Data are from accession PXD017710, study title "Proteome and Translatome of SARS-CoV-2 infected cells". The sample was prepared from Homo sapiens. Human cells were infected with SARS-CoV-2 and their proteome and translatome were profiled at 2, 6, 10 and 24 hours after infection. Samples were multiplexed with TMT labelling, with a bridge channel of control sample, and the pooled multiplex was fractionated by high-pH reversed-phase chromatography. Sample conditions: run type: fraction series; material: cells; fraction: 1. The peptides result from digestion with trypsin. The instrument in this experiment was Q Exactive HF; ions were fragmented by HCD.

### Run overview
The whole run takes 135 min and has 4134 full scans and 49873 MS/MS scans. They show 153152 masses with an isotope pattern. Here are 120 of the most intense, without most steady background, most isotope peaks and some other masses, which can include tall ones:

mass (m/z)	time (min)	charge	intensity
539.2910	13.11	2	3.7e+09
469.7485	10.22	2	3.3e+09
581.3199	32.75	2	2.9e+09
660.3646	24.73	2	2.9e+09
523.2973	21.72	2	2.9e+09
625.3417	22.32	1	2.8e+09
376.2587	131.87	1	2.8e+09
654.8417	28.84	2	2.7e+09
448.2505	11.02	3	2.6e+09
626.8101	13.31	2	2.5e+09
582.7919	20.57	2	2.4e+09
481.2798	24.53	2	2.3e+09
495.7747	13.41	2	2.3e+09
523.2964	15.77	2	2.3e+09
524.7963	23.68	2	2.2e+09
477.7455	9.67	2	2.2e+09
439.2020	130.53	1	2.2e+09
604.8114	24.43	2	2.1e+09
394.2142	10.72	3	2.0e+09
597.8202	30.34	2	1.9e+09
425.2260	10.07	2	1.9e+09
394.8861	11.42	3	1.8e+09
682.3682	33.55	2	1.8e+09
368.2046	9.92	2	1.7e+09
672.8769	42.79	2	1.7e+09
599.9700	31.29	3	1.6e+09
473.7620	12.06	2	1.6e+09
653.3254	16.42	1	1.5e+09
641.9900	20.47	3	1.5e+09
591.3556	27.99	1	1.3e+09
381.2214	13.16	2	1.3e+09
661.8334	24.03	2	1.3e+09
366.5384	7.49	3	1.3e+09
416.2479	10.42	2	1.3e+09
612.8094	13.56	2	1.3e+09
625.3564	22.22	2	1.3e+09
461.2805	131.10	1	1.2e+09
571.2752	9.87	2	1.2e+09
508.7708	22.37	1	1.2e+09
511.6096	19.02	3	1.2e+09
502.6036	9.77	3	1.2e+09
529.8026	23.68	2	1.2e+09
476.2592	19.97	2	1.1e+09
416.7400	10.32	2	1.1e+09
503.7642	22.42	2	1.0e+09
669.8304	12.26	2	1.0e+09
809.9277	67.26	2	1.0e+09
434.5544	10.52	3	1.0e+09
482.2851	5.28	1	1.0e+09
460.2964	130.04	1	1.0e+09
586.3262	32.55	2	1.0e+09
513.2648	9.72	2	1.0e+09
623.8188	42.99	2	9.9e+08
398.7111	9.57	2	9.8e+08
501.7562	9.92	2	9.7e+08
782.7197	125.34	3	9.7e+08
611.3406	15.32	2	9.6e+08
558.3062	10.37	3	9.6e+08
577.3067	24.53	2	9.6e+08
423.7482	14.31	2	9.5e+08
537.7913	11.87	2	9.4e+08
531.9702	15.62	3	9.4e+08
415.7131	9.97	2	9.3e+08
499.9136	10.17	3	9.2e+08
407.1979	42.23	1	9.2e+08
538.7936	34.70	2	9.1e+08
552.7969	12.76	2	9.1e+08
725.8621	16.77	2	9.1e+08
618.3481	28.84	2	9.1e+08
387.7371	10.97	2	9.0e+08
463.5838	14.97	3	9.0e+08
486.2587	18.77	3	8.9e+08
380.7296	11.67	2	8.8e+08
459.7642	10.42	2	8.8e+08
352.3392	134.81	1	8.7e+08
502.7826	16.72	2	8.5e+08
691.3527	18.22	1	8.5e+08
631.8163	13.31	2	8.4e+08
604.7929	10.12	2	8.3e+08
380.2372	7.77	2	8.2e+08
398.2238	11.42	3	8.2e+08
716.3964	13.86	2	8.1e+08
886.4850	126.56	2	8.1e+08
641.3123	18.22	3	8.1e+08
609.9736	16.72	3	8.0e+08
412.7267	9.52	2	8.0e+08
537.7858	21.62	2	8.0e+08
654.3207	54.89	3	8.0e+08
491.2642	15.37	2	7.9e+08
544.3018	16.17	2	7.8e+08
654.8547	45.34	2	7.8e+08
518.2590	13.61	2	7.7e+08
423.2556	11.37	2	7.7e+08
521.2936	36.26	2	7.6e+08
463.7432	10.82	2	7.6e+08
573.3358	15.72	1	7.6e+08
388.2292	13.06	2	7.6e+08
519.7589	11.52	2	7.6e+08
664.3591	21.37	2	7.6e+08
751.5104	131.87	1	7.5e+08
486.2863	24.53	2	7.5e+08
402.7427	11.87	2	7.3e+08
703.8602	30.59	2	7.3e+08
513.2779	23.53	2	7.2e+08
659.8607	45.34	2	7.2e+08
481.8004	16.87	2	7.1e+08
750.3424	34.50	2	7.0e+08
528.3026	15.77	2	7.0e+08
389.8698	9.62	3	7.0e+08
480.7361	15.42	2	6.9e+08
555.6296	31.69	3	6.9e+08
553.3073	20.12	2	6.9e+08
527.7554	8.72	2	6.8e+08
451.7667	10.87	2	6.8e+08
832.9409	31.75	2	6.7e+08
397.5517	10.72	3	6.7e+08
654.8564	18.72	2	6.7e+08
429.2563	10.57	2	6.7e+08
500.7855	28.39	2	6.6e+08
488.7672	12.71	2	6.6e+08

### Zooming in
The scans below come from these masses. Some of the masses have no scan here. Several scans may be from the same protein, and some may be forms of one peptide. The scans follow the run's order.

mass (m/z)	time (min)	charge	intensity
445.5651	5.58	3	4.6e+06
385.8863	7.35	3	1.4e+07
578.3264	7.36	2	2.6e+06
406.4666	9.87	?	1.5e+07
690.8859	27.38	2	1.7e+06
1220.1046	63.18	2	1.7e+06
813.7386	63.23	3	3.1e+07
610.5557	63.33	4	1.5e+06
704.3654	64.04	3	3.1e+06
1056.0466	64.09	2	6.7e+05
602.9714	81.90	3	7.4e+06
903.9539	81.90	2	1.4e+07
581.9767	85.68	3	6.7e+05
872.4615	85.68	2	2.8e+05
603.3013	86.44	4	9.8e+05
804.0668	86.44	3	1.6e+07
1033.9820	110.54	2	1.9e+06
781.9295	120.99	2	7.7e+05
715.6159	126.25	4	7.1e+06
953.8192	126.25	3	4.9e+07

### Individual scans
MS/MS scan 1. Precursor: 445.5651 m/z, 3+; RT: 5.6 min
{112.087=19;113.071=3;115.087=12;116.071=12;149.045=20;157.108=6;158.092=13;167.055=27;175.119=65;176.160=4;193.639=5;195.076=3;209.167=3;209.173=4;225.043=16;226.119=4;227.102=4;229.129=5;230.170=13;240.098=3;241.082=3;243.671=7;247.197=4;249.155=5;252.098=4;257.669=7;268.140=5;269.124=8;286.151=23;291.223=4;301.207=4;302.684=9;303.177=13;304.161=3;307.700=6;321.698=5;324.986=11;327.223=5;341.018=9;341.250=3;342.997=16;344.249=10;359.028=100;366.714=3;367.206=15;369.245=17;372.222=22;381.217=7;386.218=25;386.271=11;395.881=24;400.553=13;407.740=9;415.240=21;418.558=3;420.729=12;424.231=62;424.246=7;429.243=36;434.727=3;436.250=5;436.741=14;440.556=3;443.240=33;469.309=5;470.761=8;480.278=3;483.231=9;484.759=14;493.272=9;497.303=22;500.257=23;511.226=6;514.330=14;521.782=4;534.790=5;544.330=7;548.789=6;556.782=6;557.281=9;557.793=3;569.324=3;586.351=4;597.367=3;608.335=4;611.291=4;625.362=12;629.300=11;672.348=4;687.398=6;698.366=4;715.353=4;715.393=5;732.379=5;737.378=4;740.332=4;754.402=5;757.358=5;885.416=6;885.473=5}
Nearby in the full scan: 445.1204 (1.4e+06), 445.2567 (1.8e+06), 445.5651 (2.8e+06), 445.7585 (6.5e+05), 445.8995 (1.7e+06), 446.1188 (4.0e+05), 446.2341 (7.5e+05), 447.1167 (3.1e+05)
Hits: {"(tmt)-RQQENM(ox)QR": 0.99}
Protein: Eukaryotic translation initiation factor 3 subunit H (EIF3H, O15372)
Peaks accounted for: 112.087 -> immonium R-NH3 | 157.108 -> y1-H2O | 158.092 -> y1-NH3 | 175.119 -> y1 | 193.639 -> b1^2 | 230.170 -> whole tag | 249.155 -> b2-NH3^2 | 257.669 -> b2^2 | 286.151 -> y2-NH3 | 303.177 -> y2 | 321.698 -> b3^2 | 386.218 -> b4^2 | 386.271 -> b1 | 424.231 -> precursor-CH4SO^3 | 434.727 -> b5-NH3^2 | 443.240 -> b5^2 | 497.303 -> b2-NH3 | 500.257 -> y4-CH4SO | 514.330 -> b2 | 625.362 -> b3-NH3 | 629.300 -> y5-CH4SO | 754.402 -> b4-NH3 | 757.358 -> y6-CH4SO | 885.416 -> y7-CH4SO | 885.473 -> b5

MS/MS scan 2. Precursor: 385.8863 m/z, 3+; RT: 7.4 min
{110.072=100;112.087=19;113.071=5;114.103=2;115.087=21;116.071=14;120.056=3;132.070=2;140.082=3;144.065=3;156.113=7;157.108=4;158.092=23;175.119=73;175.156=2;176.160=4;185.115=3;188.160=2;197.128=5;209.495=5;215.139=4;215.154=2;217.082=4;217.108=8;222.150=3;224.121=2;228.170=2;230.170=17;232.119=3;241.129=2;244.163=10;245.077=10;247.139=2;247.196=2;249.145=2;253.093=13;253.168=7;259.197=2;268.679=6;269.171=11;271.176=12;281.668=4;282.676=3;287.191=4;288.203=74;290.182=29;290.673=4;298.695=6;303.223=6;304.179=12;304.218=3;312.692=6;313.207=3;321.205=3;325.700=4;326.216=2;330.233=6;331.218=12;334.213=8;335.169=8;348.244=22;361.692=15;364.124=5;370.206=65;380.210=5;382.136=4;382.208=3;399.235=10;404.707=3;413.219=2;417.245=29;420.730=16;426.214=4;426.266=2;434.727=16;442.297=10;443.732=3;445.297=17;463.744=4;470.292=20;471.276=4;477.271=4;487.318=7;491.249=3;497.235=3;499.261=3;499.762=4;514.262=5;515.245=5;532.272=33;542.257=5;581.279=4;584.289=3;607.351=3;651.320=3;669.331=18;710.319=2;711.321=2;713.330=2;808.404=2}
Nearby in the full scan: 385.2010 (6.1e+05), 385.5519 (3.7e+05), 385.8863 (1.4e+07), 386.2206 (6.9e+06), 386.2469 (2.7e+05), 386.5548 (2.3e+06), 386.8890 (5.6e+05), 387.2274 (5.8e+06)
Hits: {"(tmt)-TRHDEIR": 0.99}
Protein: Pituitary tumor-transforming gene 1 protein-interacting protein (PTTG1IP, P53801)
Peaks accounted for: 110.072 -> immonium H | 112.087 -> immonium R-NH3 | 157.108 -> y1-H2O | 158.092 -> y1-NH3 | 175.119 -> y1 | 217.082 -> int. DE-CO | 230.170 -> whole tag | 244.163 -> b2^2 | 245.077 -> int. DE | 253.093 -> int. HD | 271.176 -> y2-NH3 | 288.203 -> y2 | 303.223 -> a1 | 304.179 -> b3-NH3^2 | 312.692 -> b3^2 | 331.218 -> b1 | 335.169 -> y5^2 | 361.692 -> b4-NH3^2 | 364.124 -> int. HDE-H2O | 370.206 -> b4^2 | 380.210 -> precursor-NH3^3 | 382.136 -> int. HDE | 399.235 -> y3-H2O | 404.707 -> y6-NH3^2 | 413.219 -> y6^2 | 417.245 -> y3 | 426.214 -> b5-NH3^2 | 434.727 -> b5^2 | 470.292 -> b2-NH3 | 487.318 -> b2 | 514.262 -> y4-H2O | 515.245 -> y4-NH3 | 532.272 -> y4 | 607.351 -> b3-NH3 | 651.320 -> y5-H2O | 669.331 -> y5 | 808.404 -> y6-NH3

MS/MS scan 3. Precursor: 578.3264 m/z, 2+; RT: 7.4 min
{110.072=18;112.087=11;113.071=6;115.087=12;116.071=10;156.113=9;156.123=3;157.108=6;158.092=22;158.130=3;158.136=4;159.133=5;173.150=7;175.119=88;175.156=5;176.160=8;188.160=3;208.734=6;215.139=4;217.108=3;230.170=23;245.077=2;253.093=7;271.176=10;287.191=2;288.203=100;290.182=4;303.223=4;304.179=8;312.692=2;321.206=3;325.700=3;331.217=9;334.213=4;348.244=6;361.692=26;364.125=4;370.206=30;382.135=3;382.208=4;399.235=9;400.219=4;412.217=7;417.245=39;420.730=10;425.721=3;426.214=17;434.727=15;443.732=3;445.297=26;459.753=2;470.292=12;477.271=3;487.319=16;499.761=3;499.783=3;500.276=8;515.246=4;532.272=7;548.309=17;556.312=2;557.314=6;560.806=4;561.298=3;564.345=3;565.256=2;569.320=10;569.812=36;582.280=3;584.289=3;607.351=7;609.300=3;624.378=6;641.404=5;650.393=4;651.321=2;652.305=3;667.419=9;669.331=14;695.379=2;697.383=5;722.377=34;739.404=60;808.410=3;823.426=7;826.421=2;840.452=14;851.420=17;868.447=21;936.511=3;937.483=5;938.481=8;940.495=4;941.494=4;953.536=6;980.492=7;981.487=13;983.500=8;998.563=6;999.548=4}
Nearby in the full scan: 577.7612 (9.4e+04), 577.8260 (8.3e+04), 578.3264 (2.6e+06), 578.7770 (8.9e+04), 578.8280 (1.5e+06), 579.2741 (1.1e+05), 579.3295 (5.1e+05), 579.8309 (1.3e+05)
The same neutral mass as scan 2, in a different charge state and at about the same time. Recurring here: that scan's b2, b4^2, b5^2, y1, y2, y3, y4 and y5.
Hits: {"(tmt)-TRHDEIR": 0.99}
Protein: Pituitary tumor-transforming gene 1 protein-interacting protein (PTTG1IP, P53801)
Peaks accounted for: 110.072 -> immonium H | 112.087 -> immonium R-NH3 | 157.108 -> y1-H2O | 158.092 -> y1-NH3 | 175.119 -> y1 | 230.170 -> whole tag | 245.077 -> int. DE | 253.093 -> int. HD | 271.176 -> y2-NH3 | 288.203 -> y2 | 303.223 -> a1 | 331.217 -> b1 | 361.692 -> b4-NH3^2 | 364.125 -> int. HDE-H2O | 370.206 -> b4^2 | 382.135 -> int. HDE | 399.235 -> y3-H2O | 400.219 -> y3-NH3 | 417.245 -> y3 | 425.721 -> b5-H2O^2 | 426.214 -> b5-NH3^2 | 434.727 -> b5^2 | 470.292 -> b2-NH3 | 487.319 -> b2 | 515.246 -> y4-NH3 | 532.272 -> y4 | 569.320 -> precursor-H2O^2 | 569.812 -> precursor-NH3^2 | 607.351 -> b3-NH3 | 624.378 -> b3 | 651.321 -> y5-H2O | 652.305 -> y5-NH3 | 669.331 -> y5 | 722.377 -> b4-NH3 | 739.404 -> b4 | 808.410 -> y6-NH3 | 840.452 -> a5 | 851.420 -> b5-NH3 | 868.447 -> b5

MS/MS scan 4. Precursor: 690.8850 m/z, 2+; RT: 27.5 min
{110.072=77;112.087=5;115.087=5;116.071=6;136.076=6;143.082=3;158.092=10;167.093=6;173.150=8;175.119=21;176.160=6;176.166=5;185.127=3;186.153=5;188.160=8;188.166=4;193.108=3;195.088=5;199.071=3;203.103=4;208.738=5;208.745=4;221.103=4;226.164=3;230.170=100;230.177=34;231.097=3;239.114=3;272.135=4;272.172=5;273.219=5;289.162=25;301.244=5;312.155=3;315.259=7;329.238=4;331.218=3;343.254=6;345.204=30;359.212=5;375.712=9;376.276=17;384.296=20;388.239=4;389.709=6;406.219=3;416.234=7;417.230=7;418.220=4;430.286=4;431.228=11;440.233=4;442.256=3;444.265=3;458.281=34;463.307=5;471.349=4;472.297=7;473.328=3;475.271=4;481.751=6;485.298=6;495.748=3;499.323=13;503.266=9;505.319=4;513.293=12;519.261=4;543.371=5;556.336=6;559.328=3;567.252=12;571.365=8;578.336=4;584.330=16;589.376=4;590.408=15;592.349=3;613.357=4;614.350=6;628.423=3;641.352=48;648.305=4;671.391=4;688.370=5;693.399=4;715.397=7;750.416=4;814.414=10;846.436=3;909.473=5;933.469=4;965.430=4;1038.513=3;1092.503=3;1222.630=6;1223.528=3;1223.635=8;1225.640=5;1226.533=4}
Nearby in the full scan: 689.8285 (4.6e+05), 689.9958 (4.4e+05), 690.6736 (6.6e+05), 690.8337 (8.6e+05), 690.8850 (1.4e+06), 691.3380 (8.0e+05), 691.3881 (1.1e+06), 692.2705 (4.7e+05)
Hits: {"(tmt)-IESETSEK(tmt)": 0.90}
Protein: Protein AF-9 (MLLT3, P42568)
Peaks accounted for: 230.170 -> whole tag | 315.259 -> a1 | 343.254 -> b1 | 376.276 -> y1 | 472.297 -> b2 | 505.319 -> y2 | 559.328 -> b3 | 592.349 -> y3 | 688.370 -> b4 | 693.399 -> y4 | 909.473 -> y6 | 1038.513 -> y7

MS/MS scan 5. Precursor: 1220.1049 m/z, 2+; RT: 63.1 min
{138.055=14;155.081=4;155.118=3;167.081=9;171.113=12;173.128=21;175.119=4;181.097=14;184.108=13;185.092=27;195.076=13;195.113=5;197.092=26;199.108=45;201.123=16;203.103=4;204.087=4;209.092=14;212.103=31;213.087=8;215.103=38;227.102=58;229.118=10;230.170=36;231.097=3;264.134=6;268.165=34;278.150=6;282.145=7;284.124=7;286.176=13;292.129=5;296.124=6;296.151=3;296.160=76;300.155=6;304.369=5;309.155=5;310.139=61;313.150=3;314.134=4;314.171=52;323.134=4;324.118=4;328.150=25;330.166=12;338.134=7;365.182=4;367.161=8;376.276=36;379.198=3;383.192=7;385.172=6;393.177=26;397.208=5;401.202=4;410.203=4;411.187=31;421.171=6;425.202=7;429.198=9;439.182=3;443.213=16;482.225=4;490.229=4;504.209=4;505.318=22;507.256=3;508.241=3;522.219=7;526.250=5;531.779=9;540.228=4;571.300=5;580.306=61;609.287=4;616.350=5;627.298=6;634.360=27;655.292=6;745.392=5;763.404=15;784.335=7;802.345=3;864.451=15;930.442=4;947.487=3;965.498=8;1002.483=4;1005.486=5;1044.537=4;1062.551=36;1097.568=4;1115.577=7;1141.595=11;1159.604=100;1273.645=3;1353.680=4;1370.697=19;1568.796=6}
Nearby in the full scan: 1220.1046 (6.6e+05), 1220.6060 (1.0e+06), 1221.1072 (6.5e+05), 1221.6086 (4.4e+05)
Hits: {"(ac)-ATVEPETTPTPNPPTTEEEK(tmt)": 0.99}
Protein: Eukaryotic translation initiation factor 4E (EIF4E, P06730)
Peaks accounted for: 197.092 -> b2-H2O | 215.103 -> b2 | 230.170 -> whole tag | 282.145 -> int. TTP-H2O | 286.176 -> a3 | 296.160 -> b3-H2O | 300.155 -> int. TTP | 309.155 -> int. PNP | 310.139 -> int. PET-H2O | 313.150 -> int. TPN | 314.171 -> b3 | 328.150 -> int. PET | 330.166 -> int. TVE | 376.276 -> y1 | 397.208 -> int. TPTP | 401.202 -> int. TTPT | 410.203 -> int. PTPN | 425.202 -> b4-H2O | 429.198 -> int. PETT | 443.213 -> b4 | 505.318 -> y2 | 507.256 -> int. PTPNP | 526.250 -> int. PETTP | 616.350 -> y3-H2O | 627.298 -> int. PETTPT | 634.360 -> y3 | 655.292 -> int. PPTTEE | 745.392 -> y4-H2O | 763.404 -> y4 | 864.451 -> y5 | 947.487 -> y6-H2O | 965.498 -> y6 | 1044.537 -> y7-H2O | 1062.551 -> y7 | 1141.595 -> y8-H2O | 1159.604 -> y8 | 1273.645 -> y9 | 1353.680 -> y10-NH3 | 1370.697 -> y10 | 1568.796 -> y12

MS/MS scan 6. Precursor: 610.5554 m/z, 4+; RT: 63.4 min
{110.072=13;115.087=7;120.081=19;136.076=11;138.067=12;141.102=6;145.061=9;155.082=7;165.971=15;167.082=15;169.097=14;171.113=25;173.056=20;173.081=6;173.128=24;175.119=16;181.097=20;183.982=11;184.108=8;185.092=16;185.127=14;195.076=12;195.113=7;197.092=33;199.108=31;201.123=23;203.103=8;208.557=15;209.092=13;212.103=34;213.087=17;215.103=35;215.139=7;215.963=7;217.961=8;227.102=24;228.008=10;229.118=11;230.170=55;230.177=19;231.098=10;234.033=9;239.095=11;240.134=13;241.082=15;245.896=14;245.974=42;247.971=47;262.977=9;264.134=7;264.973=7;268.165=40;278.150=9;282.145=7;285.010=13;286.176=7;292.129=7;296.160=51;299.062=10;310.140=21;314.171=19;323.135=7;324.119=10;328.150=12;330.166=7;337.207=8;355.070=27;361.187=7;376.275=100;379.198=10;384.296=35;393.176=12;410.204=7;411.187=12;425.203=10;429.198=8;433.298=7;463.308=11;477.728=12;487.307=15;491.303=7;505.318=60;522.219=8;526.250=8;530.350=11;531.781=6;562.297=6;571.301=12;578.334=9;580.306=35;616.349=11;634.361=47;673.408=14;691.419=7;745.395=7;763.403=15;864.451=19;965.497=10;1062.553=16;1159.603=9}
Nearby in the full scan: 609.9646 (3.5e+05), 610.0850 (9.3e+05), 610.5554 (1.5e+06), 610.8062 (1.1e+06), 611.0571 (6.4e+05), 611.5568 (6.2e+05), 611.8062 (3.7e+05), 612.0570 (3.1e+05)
The same neutral mass as scan 5, in a different charge state and at about the same time. Recurring here: that scan's y1, y2, y3, y4, y5, y6, y7 and y8.
Hits: {"(ac)-ATVEPETTPTPNPPTTEEEK(tmt)": 0.99}
Protein: Eukaryotic translation initiation factor 4E (EIF4E, P06730)
Peaks accounted for: 197.092 -> b2-H2O | 215.103 -> b2 | 230.170 -> whole tag | 286.176 -> a3 | 296.160 -> b3-H2O | 310.140 -> int. PET-H2O | 314.171 -> b3 | 328.150 -> int. PET | 330.166 -> int. TVE | 376.275 -> y1 | 410.204 -> int. PTPN | 425.203 -> b4-H2O | 429.198 -> int. PETT | 487.307 -> y2-H2O | 505.318 -> y2 | 526.250 -> int. PETTP | 531.781 -> y7^2 | 571.301 -> y8-H2O^2 | 580.306 -> y8^2 | 616.349 -> y3-H2O | 634.361 -> y3 | 745.395 -> y4-H2O | 763.403 -> y4 | 864.451 -> y5 | 965.497 -> y6 | 1062.553 -> y7 | 1159.603 -> y8

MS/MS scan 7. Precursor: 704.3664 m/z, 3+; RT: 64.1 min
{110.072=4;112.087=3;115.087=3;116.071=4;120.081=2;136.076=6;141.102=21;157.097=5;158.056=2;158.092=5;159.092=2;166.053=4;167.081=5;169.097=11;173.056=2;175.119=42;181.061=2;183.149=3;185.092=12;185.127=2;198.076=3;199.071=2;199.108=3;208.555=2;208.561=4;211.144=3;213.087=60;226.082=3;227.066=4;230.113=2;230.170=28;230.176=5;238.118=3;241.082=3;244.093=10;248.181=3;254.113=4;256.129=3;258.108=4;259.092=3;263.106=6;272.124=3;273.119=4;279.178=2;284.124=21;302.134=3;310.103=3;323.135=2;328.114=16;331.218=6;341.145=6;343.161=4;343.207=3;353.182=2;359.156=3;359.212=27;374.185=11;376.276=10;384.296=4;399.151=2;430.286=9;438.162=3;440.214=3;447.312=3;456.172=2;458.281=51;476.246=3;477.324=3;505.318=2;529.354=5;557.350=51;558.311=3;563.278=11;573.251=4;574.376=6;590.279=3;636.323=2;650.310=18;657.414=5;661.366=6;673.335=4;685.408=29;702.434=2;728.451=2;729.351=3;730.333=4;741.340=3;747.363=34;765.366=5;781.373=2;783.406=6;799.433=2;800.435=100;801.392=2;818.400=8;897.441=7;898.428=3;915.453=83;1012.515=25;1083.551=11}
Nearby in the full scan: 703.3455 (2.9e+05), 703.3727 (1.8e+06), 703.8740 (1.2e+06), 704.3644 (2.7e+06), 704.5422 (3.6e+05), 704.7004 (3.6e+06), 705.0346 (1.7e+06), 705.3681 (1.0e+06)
Hits: {"(tmt)-EVVQDPDALPAPSSSVDR": 0.99}
Protein: Beta/gamma crystallin domain-containing protein 2 (CRYBG2, Q8N1P7)
Peaks accounted for: 112.087 -> immonium R-NH3 | 141.102 -> int. PA-CO | 157.097 -> int. PS-CO | 158.092 -> y1-NH3 | 167.081 -> int. PS-H2O | 169.097 -> int. PA | 175.119 -> y1 | 183.149 -> int. LP-CO | 185.092 -> int. PS | 185.127 -> int. AL | 211.144 -> int. LP | 213.087 -> int. DP | 230.113 -> y4-NH3^2 | 230.170 -> whole tag | 238.118 -> int. APS-H2O | 244.093 -> int. QD | 254.113 -> int. PSS-H2O | 256.129 -> int. APS | 272.124 -> int. PSS | 273.119 -> y2-NH3 | 284.124 -> int. PDA | 302.134 -> int. SVD | 328.114 -> int. DPD | 331.218 -> a1 | 341.145 -> int. QDP | 343.161 -> int. VQD | 353.182 -> int. PAPS | 359.156 -> int. PSSS | 359.212 -> b1 | 374.185 -> y7^2 | 399.151 -> int. DPDA | 430.286 -> a2 | 440.214 -> int. VQDP | 456.172 -> int. QDPD | 458.281 -> b2 | 476.246 -> y4 | 529.354 -> a3 | 557.350 -> b3 | 563.278 -> y5 | 573.251 -> int. PSSSVD | 650.310 -> y6 | 657.414 -> a4 | 685.408 -> b4 | 729.351 -> y7-H2O | 730.333 -> y7-NH3 | 747.363 -> y7 | 783.406 -> b5-NH3 | 800.435 -> b5 | 818.400 -> y8 | 897.441 -> y9-H2O | 898.428 -> y9-NH3 | 915.453 -> y9 | 1012.515 -> b7 | 1083.551 -> b8

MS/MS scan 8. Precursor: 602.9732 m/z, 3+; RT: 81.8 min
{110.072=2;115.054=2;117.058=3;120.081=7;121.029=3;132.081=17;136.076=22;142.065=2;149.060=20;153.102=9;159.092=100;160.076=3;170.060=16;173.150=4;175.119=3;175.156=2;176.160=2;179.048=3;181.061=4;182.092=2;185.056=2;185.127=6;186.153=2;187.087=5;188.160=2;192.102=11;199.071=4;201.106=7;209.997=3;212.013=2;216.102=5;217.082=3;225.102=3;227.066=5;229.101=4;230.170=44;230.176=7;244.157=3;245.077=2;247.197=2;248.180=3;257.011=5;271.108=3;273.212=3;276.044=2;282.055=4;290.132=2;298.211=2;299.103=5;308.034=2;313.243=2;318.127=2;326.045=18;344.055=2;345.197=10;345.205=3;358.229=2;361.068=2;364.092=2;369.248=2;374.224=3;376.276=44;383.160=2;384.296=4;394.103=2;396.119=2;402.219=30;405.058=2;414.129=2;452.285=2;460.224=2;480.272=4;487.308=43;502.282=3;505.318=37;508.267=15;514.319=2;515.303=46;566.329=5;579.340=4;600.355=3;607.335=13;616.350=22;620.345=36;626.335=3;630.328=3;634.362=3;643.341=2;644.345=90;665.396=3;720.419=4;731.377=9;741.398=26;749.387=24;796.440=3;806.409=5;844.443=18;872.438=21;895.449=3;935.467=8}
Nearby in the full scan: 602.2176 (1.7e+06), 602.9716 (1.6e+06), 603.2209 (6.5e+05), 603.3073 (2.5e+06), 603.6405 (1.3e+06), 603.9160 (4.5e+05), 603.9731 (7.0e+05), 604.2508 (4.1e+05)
Hits: {"(tmt)-DGIEPMWEDEK(tmt)": 0.99}
Protein: Eukaryotic translation initiation factor 4E (EIF4E, P06730)
Peaks accounted for: 159.092 -> immonium W | 201.106 -> int. PM-CO | 217.082 -> int. ED-CO | 227.066 -> int. ED-H2O | 229.101 -> int. PM | 230.170 -> whole tag | 244.157 -> y2-H2O^2 | 245.077 -> int. ED | 290.132 -> int. MW-CO | 318.127 -> int. MW | 345.197 -> b1 | 374.224 -> a2 | 376.276 -> y1 | 402.219 -> b2 | 487.308 -> a3 | 505.318 -> y2 | 515.303 -> b3 | 616.350 -> a4 | 620.345 -> y3 | 626.335 -> b4-H2O | 644.345 -> b4 | 731.377 -> y4-H2O | 741.398 -> b5 | 749.387 -> y4 | 844.443 -> a6 | 872.438 -> b6 | 935.467 -> y5

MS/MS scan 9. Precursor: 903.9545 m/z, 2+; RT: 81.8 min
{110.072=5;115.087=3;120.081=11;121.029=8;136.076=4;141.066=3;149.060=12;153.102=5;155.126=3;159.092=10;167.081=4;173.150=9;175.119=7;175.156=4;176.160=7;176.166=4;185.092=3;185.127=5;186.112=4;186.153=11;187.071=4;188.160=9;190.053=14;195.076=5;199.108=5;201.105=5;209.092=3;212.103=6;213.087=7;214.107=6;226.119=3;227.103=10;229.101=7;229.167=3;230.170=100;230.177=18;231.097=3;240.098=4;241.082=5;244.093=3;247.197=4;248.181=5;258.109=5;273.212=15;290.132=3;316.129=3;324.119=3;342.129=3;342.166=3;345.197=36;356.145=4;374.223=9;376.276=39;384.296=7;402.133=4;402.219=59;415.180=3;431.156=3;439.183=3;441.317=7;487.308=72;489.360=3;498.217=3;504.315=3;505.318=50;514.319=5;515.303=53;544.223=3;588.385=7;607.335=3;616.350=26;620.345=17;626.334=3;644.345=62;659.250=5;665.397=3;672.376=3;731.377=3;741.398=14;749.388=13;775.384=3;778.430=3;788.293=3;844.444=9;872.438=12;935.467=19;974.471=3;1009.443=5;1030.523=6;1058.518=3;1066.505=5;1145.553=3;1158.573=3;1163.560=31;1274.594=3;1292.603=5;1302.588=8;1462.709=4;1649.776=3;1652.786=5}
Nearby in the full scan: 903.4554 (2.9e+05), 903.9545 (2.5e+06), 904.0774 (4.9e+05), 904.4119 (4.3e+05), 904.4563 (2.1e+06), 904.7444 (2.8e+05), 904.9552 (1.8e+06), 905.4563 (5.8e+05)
The same neutral mass as scan 8, at another charge and at about the same time. The peaks in common include scan 8's b4, b5, b6, y1, y2, y3, y4 and y5.
Hits: {"(tmt)-DGIEPMWEDEK(tmt)": 0.99}
Protein: Eukaryotic translation initiation factor 4E (EIF4E, P06730)
Peaks accounted for: 159.092 -> immonium W | 199.108 -> int. EP-CO | 201.105 -> int. PM-CO | 209.092 -> int. EP-H2O | 227.103 -> int. EP | 229.101 -> int. PM | 230.170 -> whole tag | 316.129 -> int. WE | 345.197 -> b1 | 374.223 -> a2 | 376.276 -> y1 | 402.219 -> b2 | 415.180 -> int. PMW | 431.156 -> int. WED | 487.308 -> a3 | 505.318 -> y2 | 515.303 -> b3 | 544.223 -> int. EPMW | 616.350 -> a4 | 620.345 -> y3 | 626.334 -> b4-H2O | 644.345 -> b4 | 659.250 -> int. PMWED | 731.377 -> y4-H2O | 741.398 -> b5 | 749.388 -> y4 | 788.293 -> int. PMWEDE | 844.444 -> a6 | 872.438 -> b6 | 935.467 -> y5 | 1030.523 -> a7 | 1058.518 -> b7 | 1066.505 -> y6 | 1145.553 -> y7-H2O | 1163.560 -> y7 | 1274.594 -> y8-H2O | 1292.603 -> y8 | 1302.588 -> b9 | 1462.709 -> y10

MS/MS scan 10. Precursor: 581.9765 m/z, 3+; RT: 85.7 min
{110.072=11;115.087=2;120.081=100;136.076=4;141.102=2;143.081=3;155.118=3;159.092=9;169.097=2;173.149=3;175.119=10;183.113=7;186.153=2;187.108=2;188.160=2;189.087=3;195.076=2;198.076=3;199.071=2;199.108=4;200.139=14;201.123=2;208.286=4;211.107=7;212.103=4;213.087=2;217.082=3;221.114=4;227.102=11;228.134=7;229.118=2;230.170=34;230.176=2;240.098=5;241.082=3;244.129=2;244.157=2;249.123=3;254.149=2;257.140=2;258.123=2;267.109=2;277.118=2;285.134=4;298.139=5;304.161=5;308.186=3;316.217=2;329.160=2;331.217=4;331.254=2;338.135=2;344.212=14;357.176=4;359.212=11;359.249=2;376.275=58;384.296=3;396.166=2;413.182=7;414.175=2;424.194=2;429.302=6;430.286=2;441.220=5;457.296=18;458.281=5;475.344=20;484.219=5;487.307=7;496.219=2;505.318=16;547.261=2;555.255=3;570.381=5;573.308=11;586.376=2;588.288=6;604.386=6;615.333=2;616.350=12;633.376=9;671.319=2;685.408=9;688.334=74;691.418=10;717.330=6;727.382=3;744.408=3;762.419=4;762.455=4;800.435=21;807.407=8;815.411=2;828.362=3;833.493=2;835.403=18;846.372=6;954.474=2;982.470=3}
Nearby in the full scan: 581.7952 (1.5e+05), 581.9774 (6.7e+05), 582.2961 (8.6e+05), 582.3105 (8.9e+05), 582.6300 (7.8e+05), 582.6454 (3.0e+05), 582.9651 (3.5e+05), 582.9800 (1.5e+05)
Hits: {"NLEPEWAAAASEVK(tmt)": 0.99}
Protein: Protein disulfide-isomerase A6 (PDIA6, Q15084)
Peaks accounted for: 159.092 -> immonium W | 200.139 -> a2 | 211.107 -> b2-NH3 | 228.134 -> b2 | 230.170 -> whole tag | 357.176 -> b3 | 359.249 -> y1-NH3 | 376.275 -> y1 | 475.344 -> y2 | 586.376 -> y3-H2O | 604.386 -> y3 | 691.418 -> y4 | 762.455 -> y5 | 833.493 -> y6 | 982.470 -> b9

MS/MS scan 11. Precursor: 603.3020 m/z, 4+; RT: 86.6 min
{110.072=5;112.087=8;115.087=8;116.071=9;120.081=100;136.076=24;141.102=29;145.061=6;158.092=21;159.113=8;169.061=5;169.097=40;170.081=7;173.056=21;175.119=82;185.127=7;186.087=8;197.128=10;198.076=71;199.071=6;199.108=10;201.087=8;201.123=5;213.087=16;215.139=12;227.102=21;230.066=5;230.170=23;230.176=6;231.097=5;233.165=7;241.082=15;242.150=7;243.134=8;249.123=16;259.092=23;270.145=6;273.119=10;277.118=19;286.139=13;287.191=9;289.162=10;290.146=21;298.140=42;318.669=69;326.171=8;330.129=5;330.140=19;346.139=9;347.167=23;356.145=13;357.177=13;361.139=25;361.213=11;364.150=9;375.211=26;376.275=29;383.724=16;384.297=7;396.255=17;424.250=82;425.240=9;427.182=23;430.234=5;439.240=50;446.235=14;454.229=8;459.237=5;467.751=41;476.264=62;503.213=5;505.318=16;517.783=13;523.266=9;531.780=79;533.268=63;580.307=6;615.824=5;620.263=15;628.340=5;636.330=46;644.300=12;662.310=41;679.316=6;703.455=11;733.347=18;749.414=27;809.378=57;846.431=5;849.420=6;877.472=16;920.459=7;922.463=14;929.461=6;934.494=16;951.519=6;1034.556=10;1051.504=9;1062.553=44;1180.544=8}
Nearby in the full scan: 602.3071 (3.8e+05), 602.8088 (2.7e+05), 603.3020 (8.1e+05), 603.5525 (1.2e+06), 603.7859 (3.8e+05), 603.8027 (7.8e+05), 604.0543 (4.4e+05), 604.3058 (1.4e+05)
Hits: {"(tmt)-GHPDLQGQPAEEIFESVGDR": 0.99}
Protein: Protein ERGIC-53 (LMAN1, P49257)
Peaks accounted for: 110.072 -> immonium H | 112.087 -> immonium R-NH3 | 120.081 -> immonium F | 141.102 -> int. PA-CO | 145.061 -> int. GD-CO | 158.092 -> y1-NH3 | 169.097 -> int. PA | 173.056 -> int. GD | 175.119 -> y1 | 186.087 -> int. QG | 201.087 -> int. AE | 213.087 -> int. PD | 215.139 -> int. EI-CO | 230.170 -> whole tag | 231.097 -> int. EE-CO | 241.082 -> int. EE-H2O | 242.150 -> int. LQ | 243.134 -> int. EI | 249.123 -> int. FE-CO | 259.092 -> int. EE | 273.119 -> y2-NH3 | 277.118 -> int. FE | 287.191 -> b1 | 290.146 -> y2 | 298.140 -> int. PAE | 318.669 -> b4^2 | 326.171 -> int. PDL | 330.129 -> int. AEE | 330.140 -> y3-NH3 | 346.139 -> int. FES-H2O | 347.167 -> y3 | 357.177 -> int. DLQ | 364.150 -> int. FES | 375.211 -> b5^2 | 396.255 -> a2 | 424.250 -> b2 | 427.182 -> int. PAEE | 430.234 -> b6-H2O^2 | 439.240 -> b6^2 | 446.235 -> y4 | 454.229 -> int. PDLQ | 459.237 -> b7-NH3^2 | 467.751 -> b7^2 | 523.266 -> b8-NH3^2 | 531.780 -> b8^2 | 533.268 -> y5 | 580.307 -> b9^2 | 615.824 -> b10^2 | 636.330 -> b4 | 644.300 -> y6-H2O | 662.310 -> y6 | 749.414 -> b5 | 809.378 -> y7 | 877.472 -> b6 | 922.463 -> y8 | 934.494 -> b7 | 1034.556 -> a8 | 1051.504 -> y9 | 1062.553 -> b8 | 1180.544 -> y10

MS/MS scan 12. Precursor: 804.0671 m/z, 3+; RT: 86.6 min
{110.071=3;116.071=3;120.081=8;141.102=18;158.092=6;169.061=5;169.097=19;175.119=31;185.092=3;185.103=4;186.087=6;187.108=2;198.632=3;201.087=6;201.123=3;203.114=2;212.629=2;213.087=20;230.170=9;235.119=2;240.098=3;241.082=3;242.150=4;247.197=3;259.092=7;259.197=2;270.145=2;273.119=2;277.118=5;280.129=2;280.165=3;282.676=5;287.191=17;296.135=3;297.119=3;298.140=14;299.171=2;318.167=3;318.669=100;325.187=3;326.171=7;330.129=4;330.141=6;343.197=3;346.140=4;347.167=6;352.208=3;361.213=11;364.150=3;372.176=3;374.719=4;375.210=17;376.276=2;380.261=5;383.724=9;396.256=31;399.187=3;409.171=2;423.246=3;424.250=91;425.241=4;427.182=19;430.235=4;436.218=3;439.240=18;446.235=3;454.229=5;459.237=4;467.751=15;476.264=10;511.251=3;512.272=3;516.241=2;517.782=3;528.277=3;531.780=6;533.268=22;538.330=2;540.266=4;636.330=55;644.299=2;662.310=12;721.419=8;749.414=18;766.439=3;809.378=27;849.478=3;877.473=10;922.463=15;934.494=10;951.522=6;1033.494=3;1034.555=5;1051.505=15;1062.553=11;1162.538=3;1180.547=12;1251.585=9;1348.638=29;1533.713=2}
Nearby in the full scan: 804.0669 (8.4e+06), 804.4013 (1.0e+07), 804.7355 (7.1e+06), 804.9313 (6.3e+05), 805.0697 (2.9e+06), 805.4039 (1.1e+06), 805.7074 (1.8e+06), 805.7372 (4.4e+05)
Same neutral mass as scan 11, in a different charge state and at about the same time. The peaks in common include that scan's y3, y4, y5, y6, y7, y8, y9 and y10.
Hits: {"(tmt)-GHPDLQGQPAEEIFESVGDR": 0.99}
Protein: Protein ERGIC-53 (LMAN1, P49257)
Peaks accounted for: 110.071 -> immonium H | 120.081 -> immonium F | 141.102 -> int. PA-CO | 158.092 -> y1-NH3 | 169.097 -> int. PA | 175.119 -> y1 | 185.092 -> int. PD-CO | 186.087 -> int. QG | 187.108 -> int. SV | 201.087 -> int. AE | 212.629 -> b2^2 | 213.087 -> int. PD | 230.170 -> whole tag | 235.119 -> int. HP | 241.082 -> int. EE-H2O | 242.150 -> int. LQ | 259.092 -> int. EE | 259.197 -> a1 | 273.119 -> y2-NH3 | 277.118 -> int. FE | 280.129 -> int. PAE-H2O | 287.191 -> b1 | 298.140 -> int. PAE | 299.171 -> int. LQG | 318.669 -> b4^2 | 326.171 -> int. PDL | 330.129 -> int. AEE | 330.141 -> y3-NH3 | 346.140 -> int. FES-H2O | 347.167 -> y3 | 364.150 -> int. FES | 372.176 -> int. EEI | 375.210 -> b5^2 | 396.256 -> a2 | 424.250 -> b2 | 427.182 -> int. PAEE | 430.235 -> b6-H2O^2 | 439.240 -> b6^2 | 446.235 -> y4 | 454.229 -> int. PDLQ | 459.237 -> b7-NH3^2 | 467.751 -> b7^2 | 511.251 -> int. PDLQG | 516.241 -> y5-NH3 | 531.780 -> b8^2 | 533.268 -> y5 | 540.266 -> int. PAEEI | 636.330 -> b4 | 644.299 -> y6-H2O | 662.310 -> y6 | 721.419 -> a5 | 749.414 -> b5 | 809.378 -> y7 | 849.478 -> a6 | 877.473 -> b6 | 922.463 -> y8 | 934.494 -> b7 | 1033.494 -> y9-H2O | 1034.555 -> a8 | 1051.505 -> y9 | 1062.553 -> b8 | 1162.538 -> y10-H2O | 1180.547 -> y10 | 1251.585 -> y11 | 1348.638 -> y12 | 1533.713 -> y14

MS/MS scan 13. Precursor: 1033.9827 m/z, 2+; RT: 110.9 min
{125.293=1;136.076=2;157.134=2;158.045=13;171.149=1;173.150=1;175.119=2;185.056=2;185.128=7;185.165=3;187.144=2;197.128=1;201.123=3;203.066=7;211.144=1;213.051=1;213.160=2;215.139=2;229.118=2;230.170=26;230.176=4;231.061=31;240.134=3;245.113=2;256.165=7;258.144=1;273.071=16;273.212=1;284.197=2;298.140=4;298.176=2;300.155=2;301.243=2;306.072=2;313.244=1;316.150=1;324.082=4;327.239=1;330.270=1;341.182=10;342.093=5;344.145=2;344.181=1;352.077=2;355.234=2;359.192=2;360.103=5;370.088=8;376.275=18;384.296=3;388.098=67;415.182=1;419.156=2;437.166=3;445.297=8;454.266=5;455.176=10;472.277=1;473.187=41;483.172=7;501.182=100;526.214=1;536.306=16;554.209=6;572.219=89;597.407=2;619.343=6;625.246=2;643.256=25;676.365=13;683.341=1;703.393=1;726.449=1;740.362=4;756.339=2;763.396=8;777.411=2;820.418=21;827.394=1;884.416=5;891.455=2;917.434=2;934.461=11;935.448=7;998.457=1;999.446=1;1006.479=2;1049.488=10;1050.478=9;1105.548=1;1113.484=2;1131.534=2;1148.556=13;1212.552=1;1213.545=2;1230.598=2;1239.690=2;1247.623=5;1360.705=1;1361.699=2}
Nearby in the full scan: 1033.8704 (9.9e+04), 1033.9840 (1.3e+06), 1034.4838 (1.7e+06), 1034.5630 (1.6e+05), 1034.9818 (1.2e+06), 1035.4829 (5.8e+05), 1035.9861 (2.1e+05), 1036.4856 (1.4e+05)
Hits: {"(ac)-DDDIAALVVDNGSGM(ox)C(cam)K(tmt)": 0.99}
Protein: Actin, cytoplasmic 1 (ACTB, P60709)
Peaks accounted for: 157.134 -> int. IA-CO | 158.045 -> b1 | 185.128 -> int. IA | 185.165 -> int. LV-CO | 201.123 -> int. DI-CO | 203.066 -> int. DD-CO | 213.160 -> int. LV | 229.118 -> int. DI | 230.170 -> whole tag | 231.061 -> int. DD | 256.165 -> int. IAA | 273.071 -> b2 | 284.197 -> int. ALV | 300.155 -> int. DIA | 344.145 -> int. DDI | 355.234 -> int. AALV | 360.103 -> a3 | 370.088 -> b3-H2O | 376.275 -> y1 | 388.098 -> b3 | 415.182 -> int. DDIA | 473.187 -> a4 | 483.172 -> b4-H2O | 501.182 -> b4 | 536.306 -> y2 | 554.209 -> b5-H2O | 572.219 -> b5 | 619.343 -> y3-CH4SO | 625.246 -> b6-H2O | 643.256 -> b6 | 676.365 -> y4-CH4SO | 683.341 -> y3 | 740.362 -> y4 | 756.339 -> b7 | 763.396 -> y5-CH4SO | 820.418 -> y6-CH4SO | 827.394 -> y5 | 884.416 -> y6 | 934.461 -> y7-CH4SO | 998.457 -> y7 | 1049.488 -> y8-CH4SO | 1113.484 -> y8 | 1148.556 -> y9-CH4SO | 1212.552 -> y9 | 1247.623 -> y10-CH4SO | 1360.705 -> y11-CH4SO | 1361.699 -> y11-CH4SO M+1

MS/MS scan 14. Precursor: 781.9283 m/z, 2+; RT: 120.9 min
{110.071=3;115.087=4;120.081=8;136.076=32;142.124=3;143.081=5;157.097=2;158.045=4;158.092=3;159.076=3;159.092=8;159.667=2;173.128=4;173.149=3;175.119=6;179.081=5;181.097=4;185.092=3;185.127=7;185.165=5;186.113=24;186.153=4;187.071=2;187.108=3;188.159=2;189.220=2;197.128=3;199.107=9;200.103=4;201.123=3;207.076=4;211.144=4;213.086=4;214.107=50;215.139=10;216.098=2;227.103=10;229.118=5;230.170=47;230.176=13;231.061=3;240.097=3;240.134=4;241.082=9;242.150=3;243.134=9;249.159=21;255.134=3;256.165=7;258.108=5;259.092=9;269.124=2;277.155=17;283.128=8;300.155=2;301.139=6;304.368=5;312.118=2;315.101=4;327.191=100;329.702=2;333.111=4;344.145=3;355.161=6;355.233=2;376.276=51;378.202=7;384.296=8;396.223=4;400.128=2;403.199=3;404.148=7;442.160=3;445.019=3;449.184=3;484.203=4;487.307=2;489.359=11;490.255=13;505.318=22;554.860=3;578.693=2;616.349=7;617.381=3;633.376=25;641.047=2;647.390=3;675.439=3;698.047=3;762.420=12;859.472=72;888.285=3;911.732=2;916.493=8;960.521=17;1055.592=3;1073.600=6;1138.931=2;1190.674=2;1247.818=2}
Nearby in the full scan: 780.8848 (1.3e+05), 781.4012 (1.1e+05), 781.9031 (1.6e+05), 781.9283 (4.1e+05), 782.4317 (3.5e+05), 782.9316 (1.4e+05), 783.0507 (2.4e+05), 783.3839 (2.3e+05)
Hits: unassigned

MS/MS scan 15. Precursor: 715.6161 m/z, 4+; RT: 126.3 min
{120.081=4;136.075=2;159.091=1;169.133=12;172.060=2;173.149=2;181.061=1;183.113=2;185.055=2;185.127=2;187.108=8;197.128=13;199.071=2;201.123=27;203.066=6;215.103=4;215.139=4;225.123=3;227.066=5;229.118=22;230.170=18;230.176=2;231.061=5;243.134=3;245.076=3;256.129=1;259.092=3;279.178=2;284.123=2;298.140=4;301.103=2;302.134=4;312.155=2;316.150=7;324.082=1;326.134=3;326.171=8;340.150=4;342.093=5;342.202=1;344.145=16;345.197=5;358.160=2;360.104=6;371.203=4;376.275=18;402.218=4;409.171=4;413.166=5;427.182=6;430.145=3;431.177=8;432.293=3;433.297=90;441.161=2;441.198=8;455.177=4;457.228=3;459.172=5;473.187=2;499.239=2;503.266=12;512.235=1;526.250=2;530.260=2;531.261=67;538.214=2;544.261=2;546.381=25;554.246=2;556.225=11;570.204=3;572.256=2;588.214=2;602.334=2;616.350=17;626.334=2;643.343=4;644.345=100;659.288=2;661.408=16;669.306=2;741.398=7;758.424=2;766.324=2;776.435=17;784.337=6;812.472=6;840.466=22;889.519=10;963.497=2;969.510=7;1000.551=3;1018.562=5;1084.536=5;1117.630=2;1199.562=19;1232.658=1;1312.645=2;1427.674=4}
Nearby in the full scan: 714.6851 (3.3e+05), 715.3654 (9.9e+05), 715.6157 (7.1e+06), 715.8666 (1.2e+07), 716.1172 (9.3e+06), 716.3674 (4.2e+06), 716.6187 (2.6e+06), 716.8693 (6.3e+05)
Hits: {"(tmt)-DGELPVEDDIDLSDVELDDLGK(tmt)": 0.99}
Protein: Protein disulfide-isomerase A6 (PDIA6, Q15084)
Peaks accounted for: 169.133 -> int. PV-CO | 183.113 -> int. LS-H2O | 185.055 -> int. SD-H2O | 187.108 -> int. DV-CO | 197.128 -> int. PV | 201.123 -> int. LS | 203.066 -> int. SD | 215.103 -> int. DV | 215.139 -> int. EL-CO | 225.123 -> int. EL-H2O | 227.066 -> int. ED-H2O | 229.118 -> int. VE | 230.170 -> whole tag | 231.061 -> int. DD | 243.134 -> int. EL | 245.076 -> int. ED | 284.123 -> int. SDV-H2O | 298.140 -> int. DLS-H2O | 302.134 -> int. SDV | 316.150 -> int. DLS | 326.134 -> int. VED-H2O | 326.171 -> int. PVE | 340.150 -> int. ELD-H2O | 342.093 -> int. EDD-H2O | 342.202 -> int. IDL | 344.145 -> int. VED | 345.197 -> b1 | 358.160 -> int. ELD | 360.104 -> int. EDD | 376.275 -> y1 | 402.218 -> b2 | 431.177 -> int. DLSD | 433.297 -> y2 | 441.198 -> int. PVED | 457.228 -> int. DIDL | 459.172 -> int. VEDD | 473.187 -> int. EDDI | 503.266 -> a3 | 531.261 -> b3 | 546.381 -> y3 | 556.225 -> int. PVEDD | 616.350 -> a4 | 626.334 -> b4-H2O | 644.345 -> b4 | 661.408 -> y4 | 669.306 -> int. PVEDDI | 741.398 -> b5 | 758.424 -> y5-H2O | 776.435 -> y5 | 812.472 -> a6 | 840.466 -> b6 | 889.519 -> y6 | 969.510 -> b7 | 1000.551 -> y7-H2O | 1018.562 -> y7 | 1084.536 -> b8 | 1117.630 -> y8 | 1199.562 -> b9 | 1232.658 -> y9 | 1312.645 -> b10 | 1427.674 -> b11

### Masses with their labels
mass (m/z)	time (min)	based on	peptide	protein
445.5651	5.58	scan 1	(tmt)-RQQENM(ox)QR	EIF3H
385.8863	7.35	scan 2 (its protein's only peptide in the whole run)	(tmt)-TRHDEIR	PTTG1IP (rests on one peptide)
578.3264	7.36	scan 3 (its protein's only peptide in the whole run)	(tmt)-TRHDEIR	PTTG1IP (rests on one peptide)
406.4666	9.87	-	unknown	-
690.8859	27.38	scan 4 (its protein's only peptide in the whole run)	(tmt)-IESETSEK(tmt)	MLLT3 (rests on one peptide)
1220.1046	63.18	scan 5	(ac)-ATVEPETTPTPNPPTTEEEK(tmt)	EIF4E
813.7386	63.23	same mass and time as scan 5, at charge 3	(ac)-ATVEPETTPTPNPPTTEEEK(tmt)	EIF4E
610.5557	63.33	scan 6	(ac)-ATVEPETTPTPNPPTTEEEK(tmt)	EIF4E
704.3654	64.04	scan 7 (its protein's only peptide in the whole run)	(tmt)-EVVQDPDALPAPSSSVDR	CRYBG2 (rests on one peptide)
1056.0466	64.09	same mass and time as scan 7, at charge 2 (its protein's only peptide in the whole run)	(tmt)-EVVQDPDALPAPSSSVDR	CRYBG2 (rests on one peptide)
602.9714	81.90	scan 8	(tmt)-DGIEPMWEDEK(tmt)	EIF4E
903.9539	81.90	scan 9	(tmt)-DGIEPMWEDEK(tmt)	EIF4E
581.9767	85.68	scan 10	NLEPEWAAAASEVK(tmt)	PDIA6
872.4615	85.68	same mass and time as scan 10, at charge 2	NLEPEWAAAASEVK(tmt)	PDIA6
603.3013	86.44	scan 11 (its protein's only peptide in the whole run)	(tmt)-GHPDLQGQPAEEIFESVGDR	LMAN1 (rests on one peptide)
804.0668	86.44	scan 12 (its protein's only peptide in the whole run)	(tmt)-GHPDLQGQPAEEIFESVGDR	LMAN1 (rests on one peptide)
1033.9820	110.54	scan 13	(ac)-DDDIAALVVDNGSGM(ox)C(cam)K(tmt)	ACTB
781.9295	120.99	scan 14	unknown	-
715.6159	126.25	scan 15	(tmt)-DGELPVEDDIDLSDVELDDLGK(tmt)	PDIA6
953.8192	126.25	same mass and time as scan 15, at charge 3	(tmt)-DGELPVEDDIDLSDVELDDLGK(tmt)	PDIA6

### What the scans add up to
- Scans 5, 6, 8 and 9: 2 peptides of Eukaryotic translation initiation factor 4E (EIF4E, P06730). These scans cover residues 2-21 and 96-106 of its 217 residues.
- Scans 10 and 15: 2 peptides of Protein disulfide-isomerase A6 (PDIA6, Q15084). These scans cover residues 195-208 and 416-437 of its 440 residues.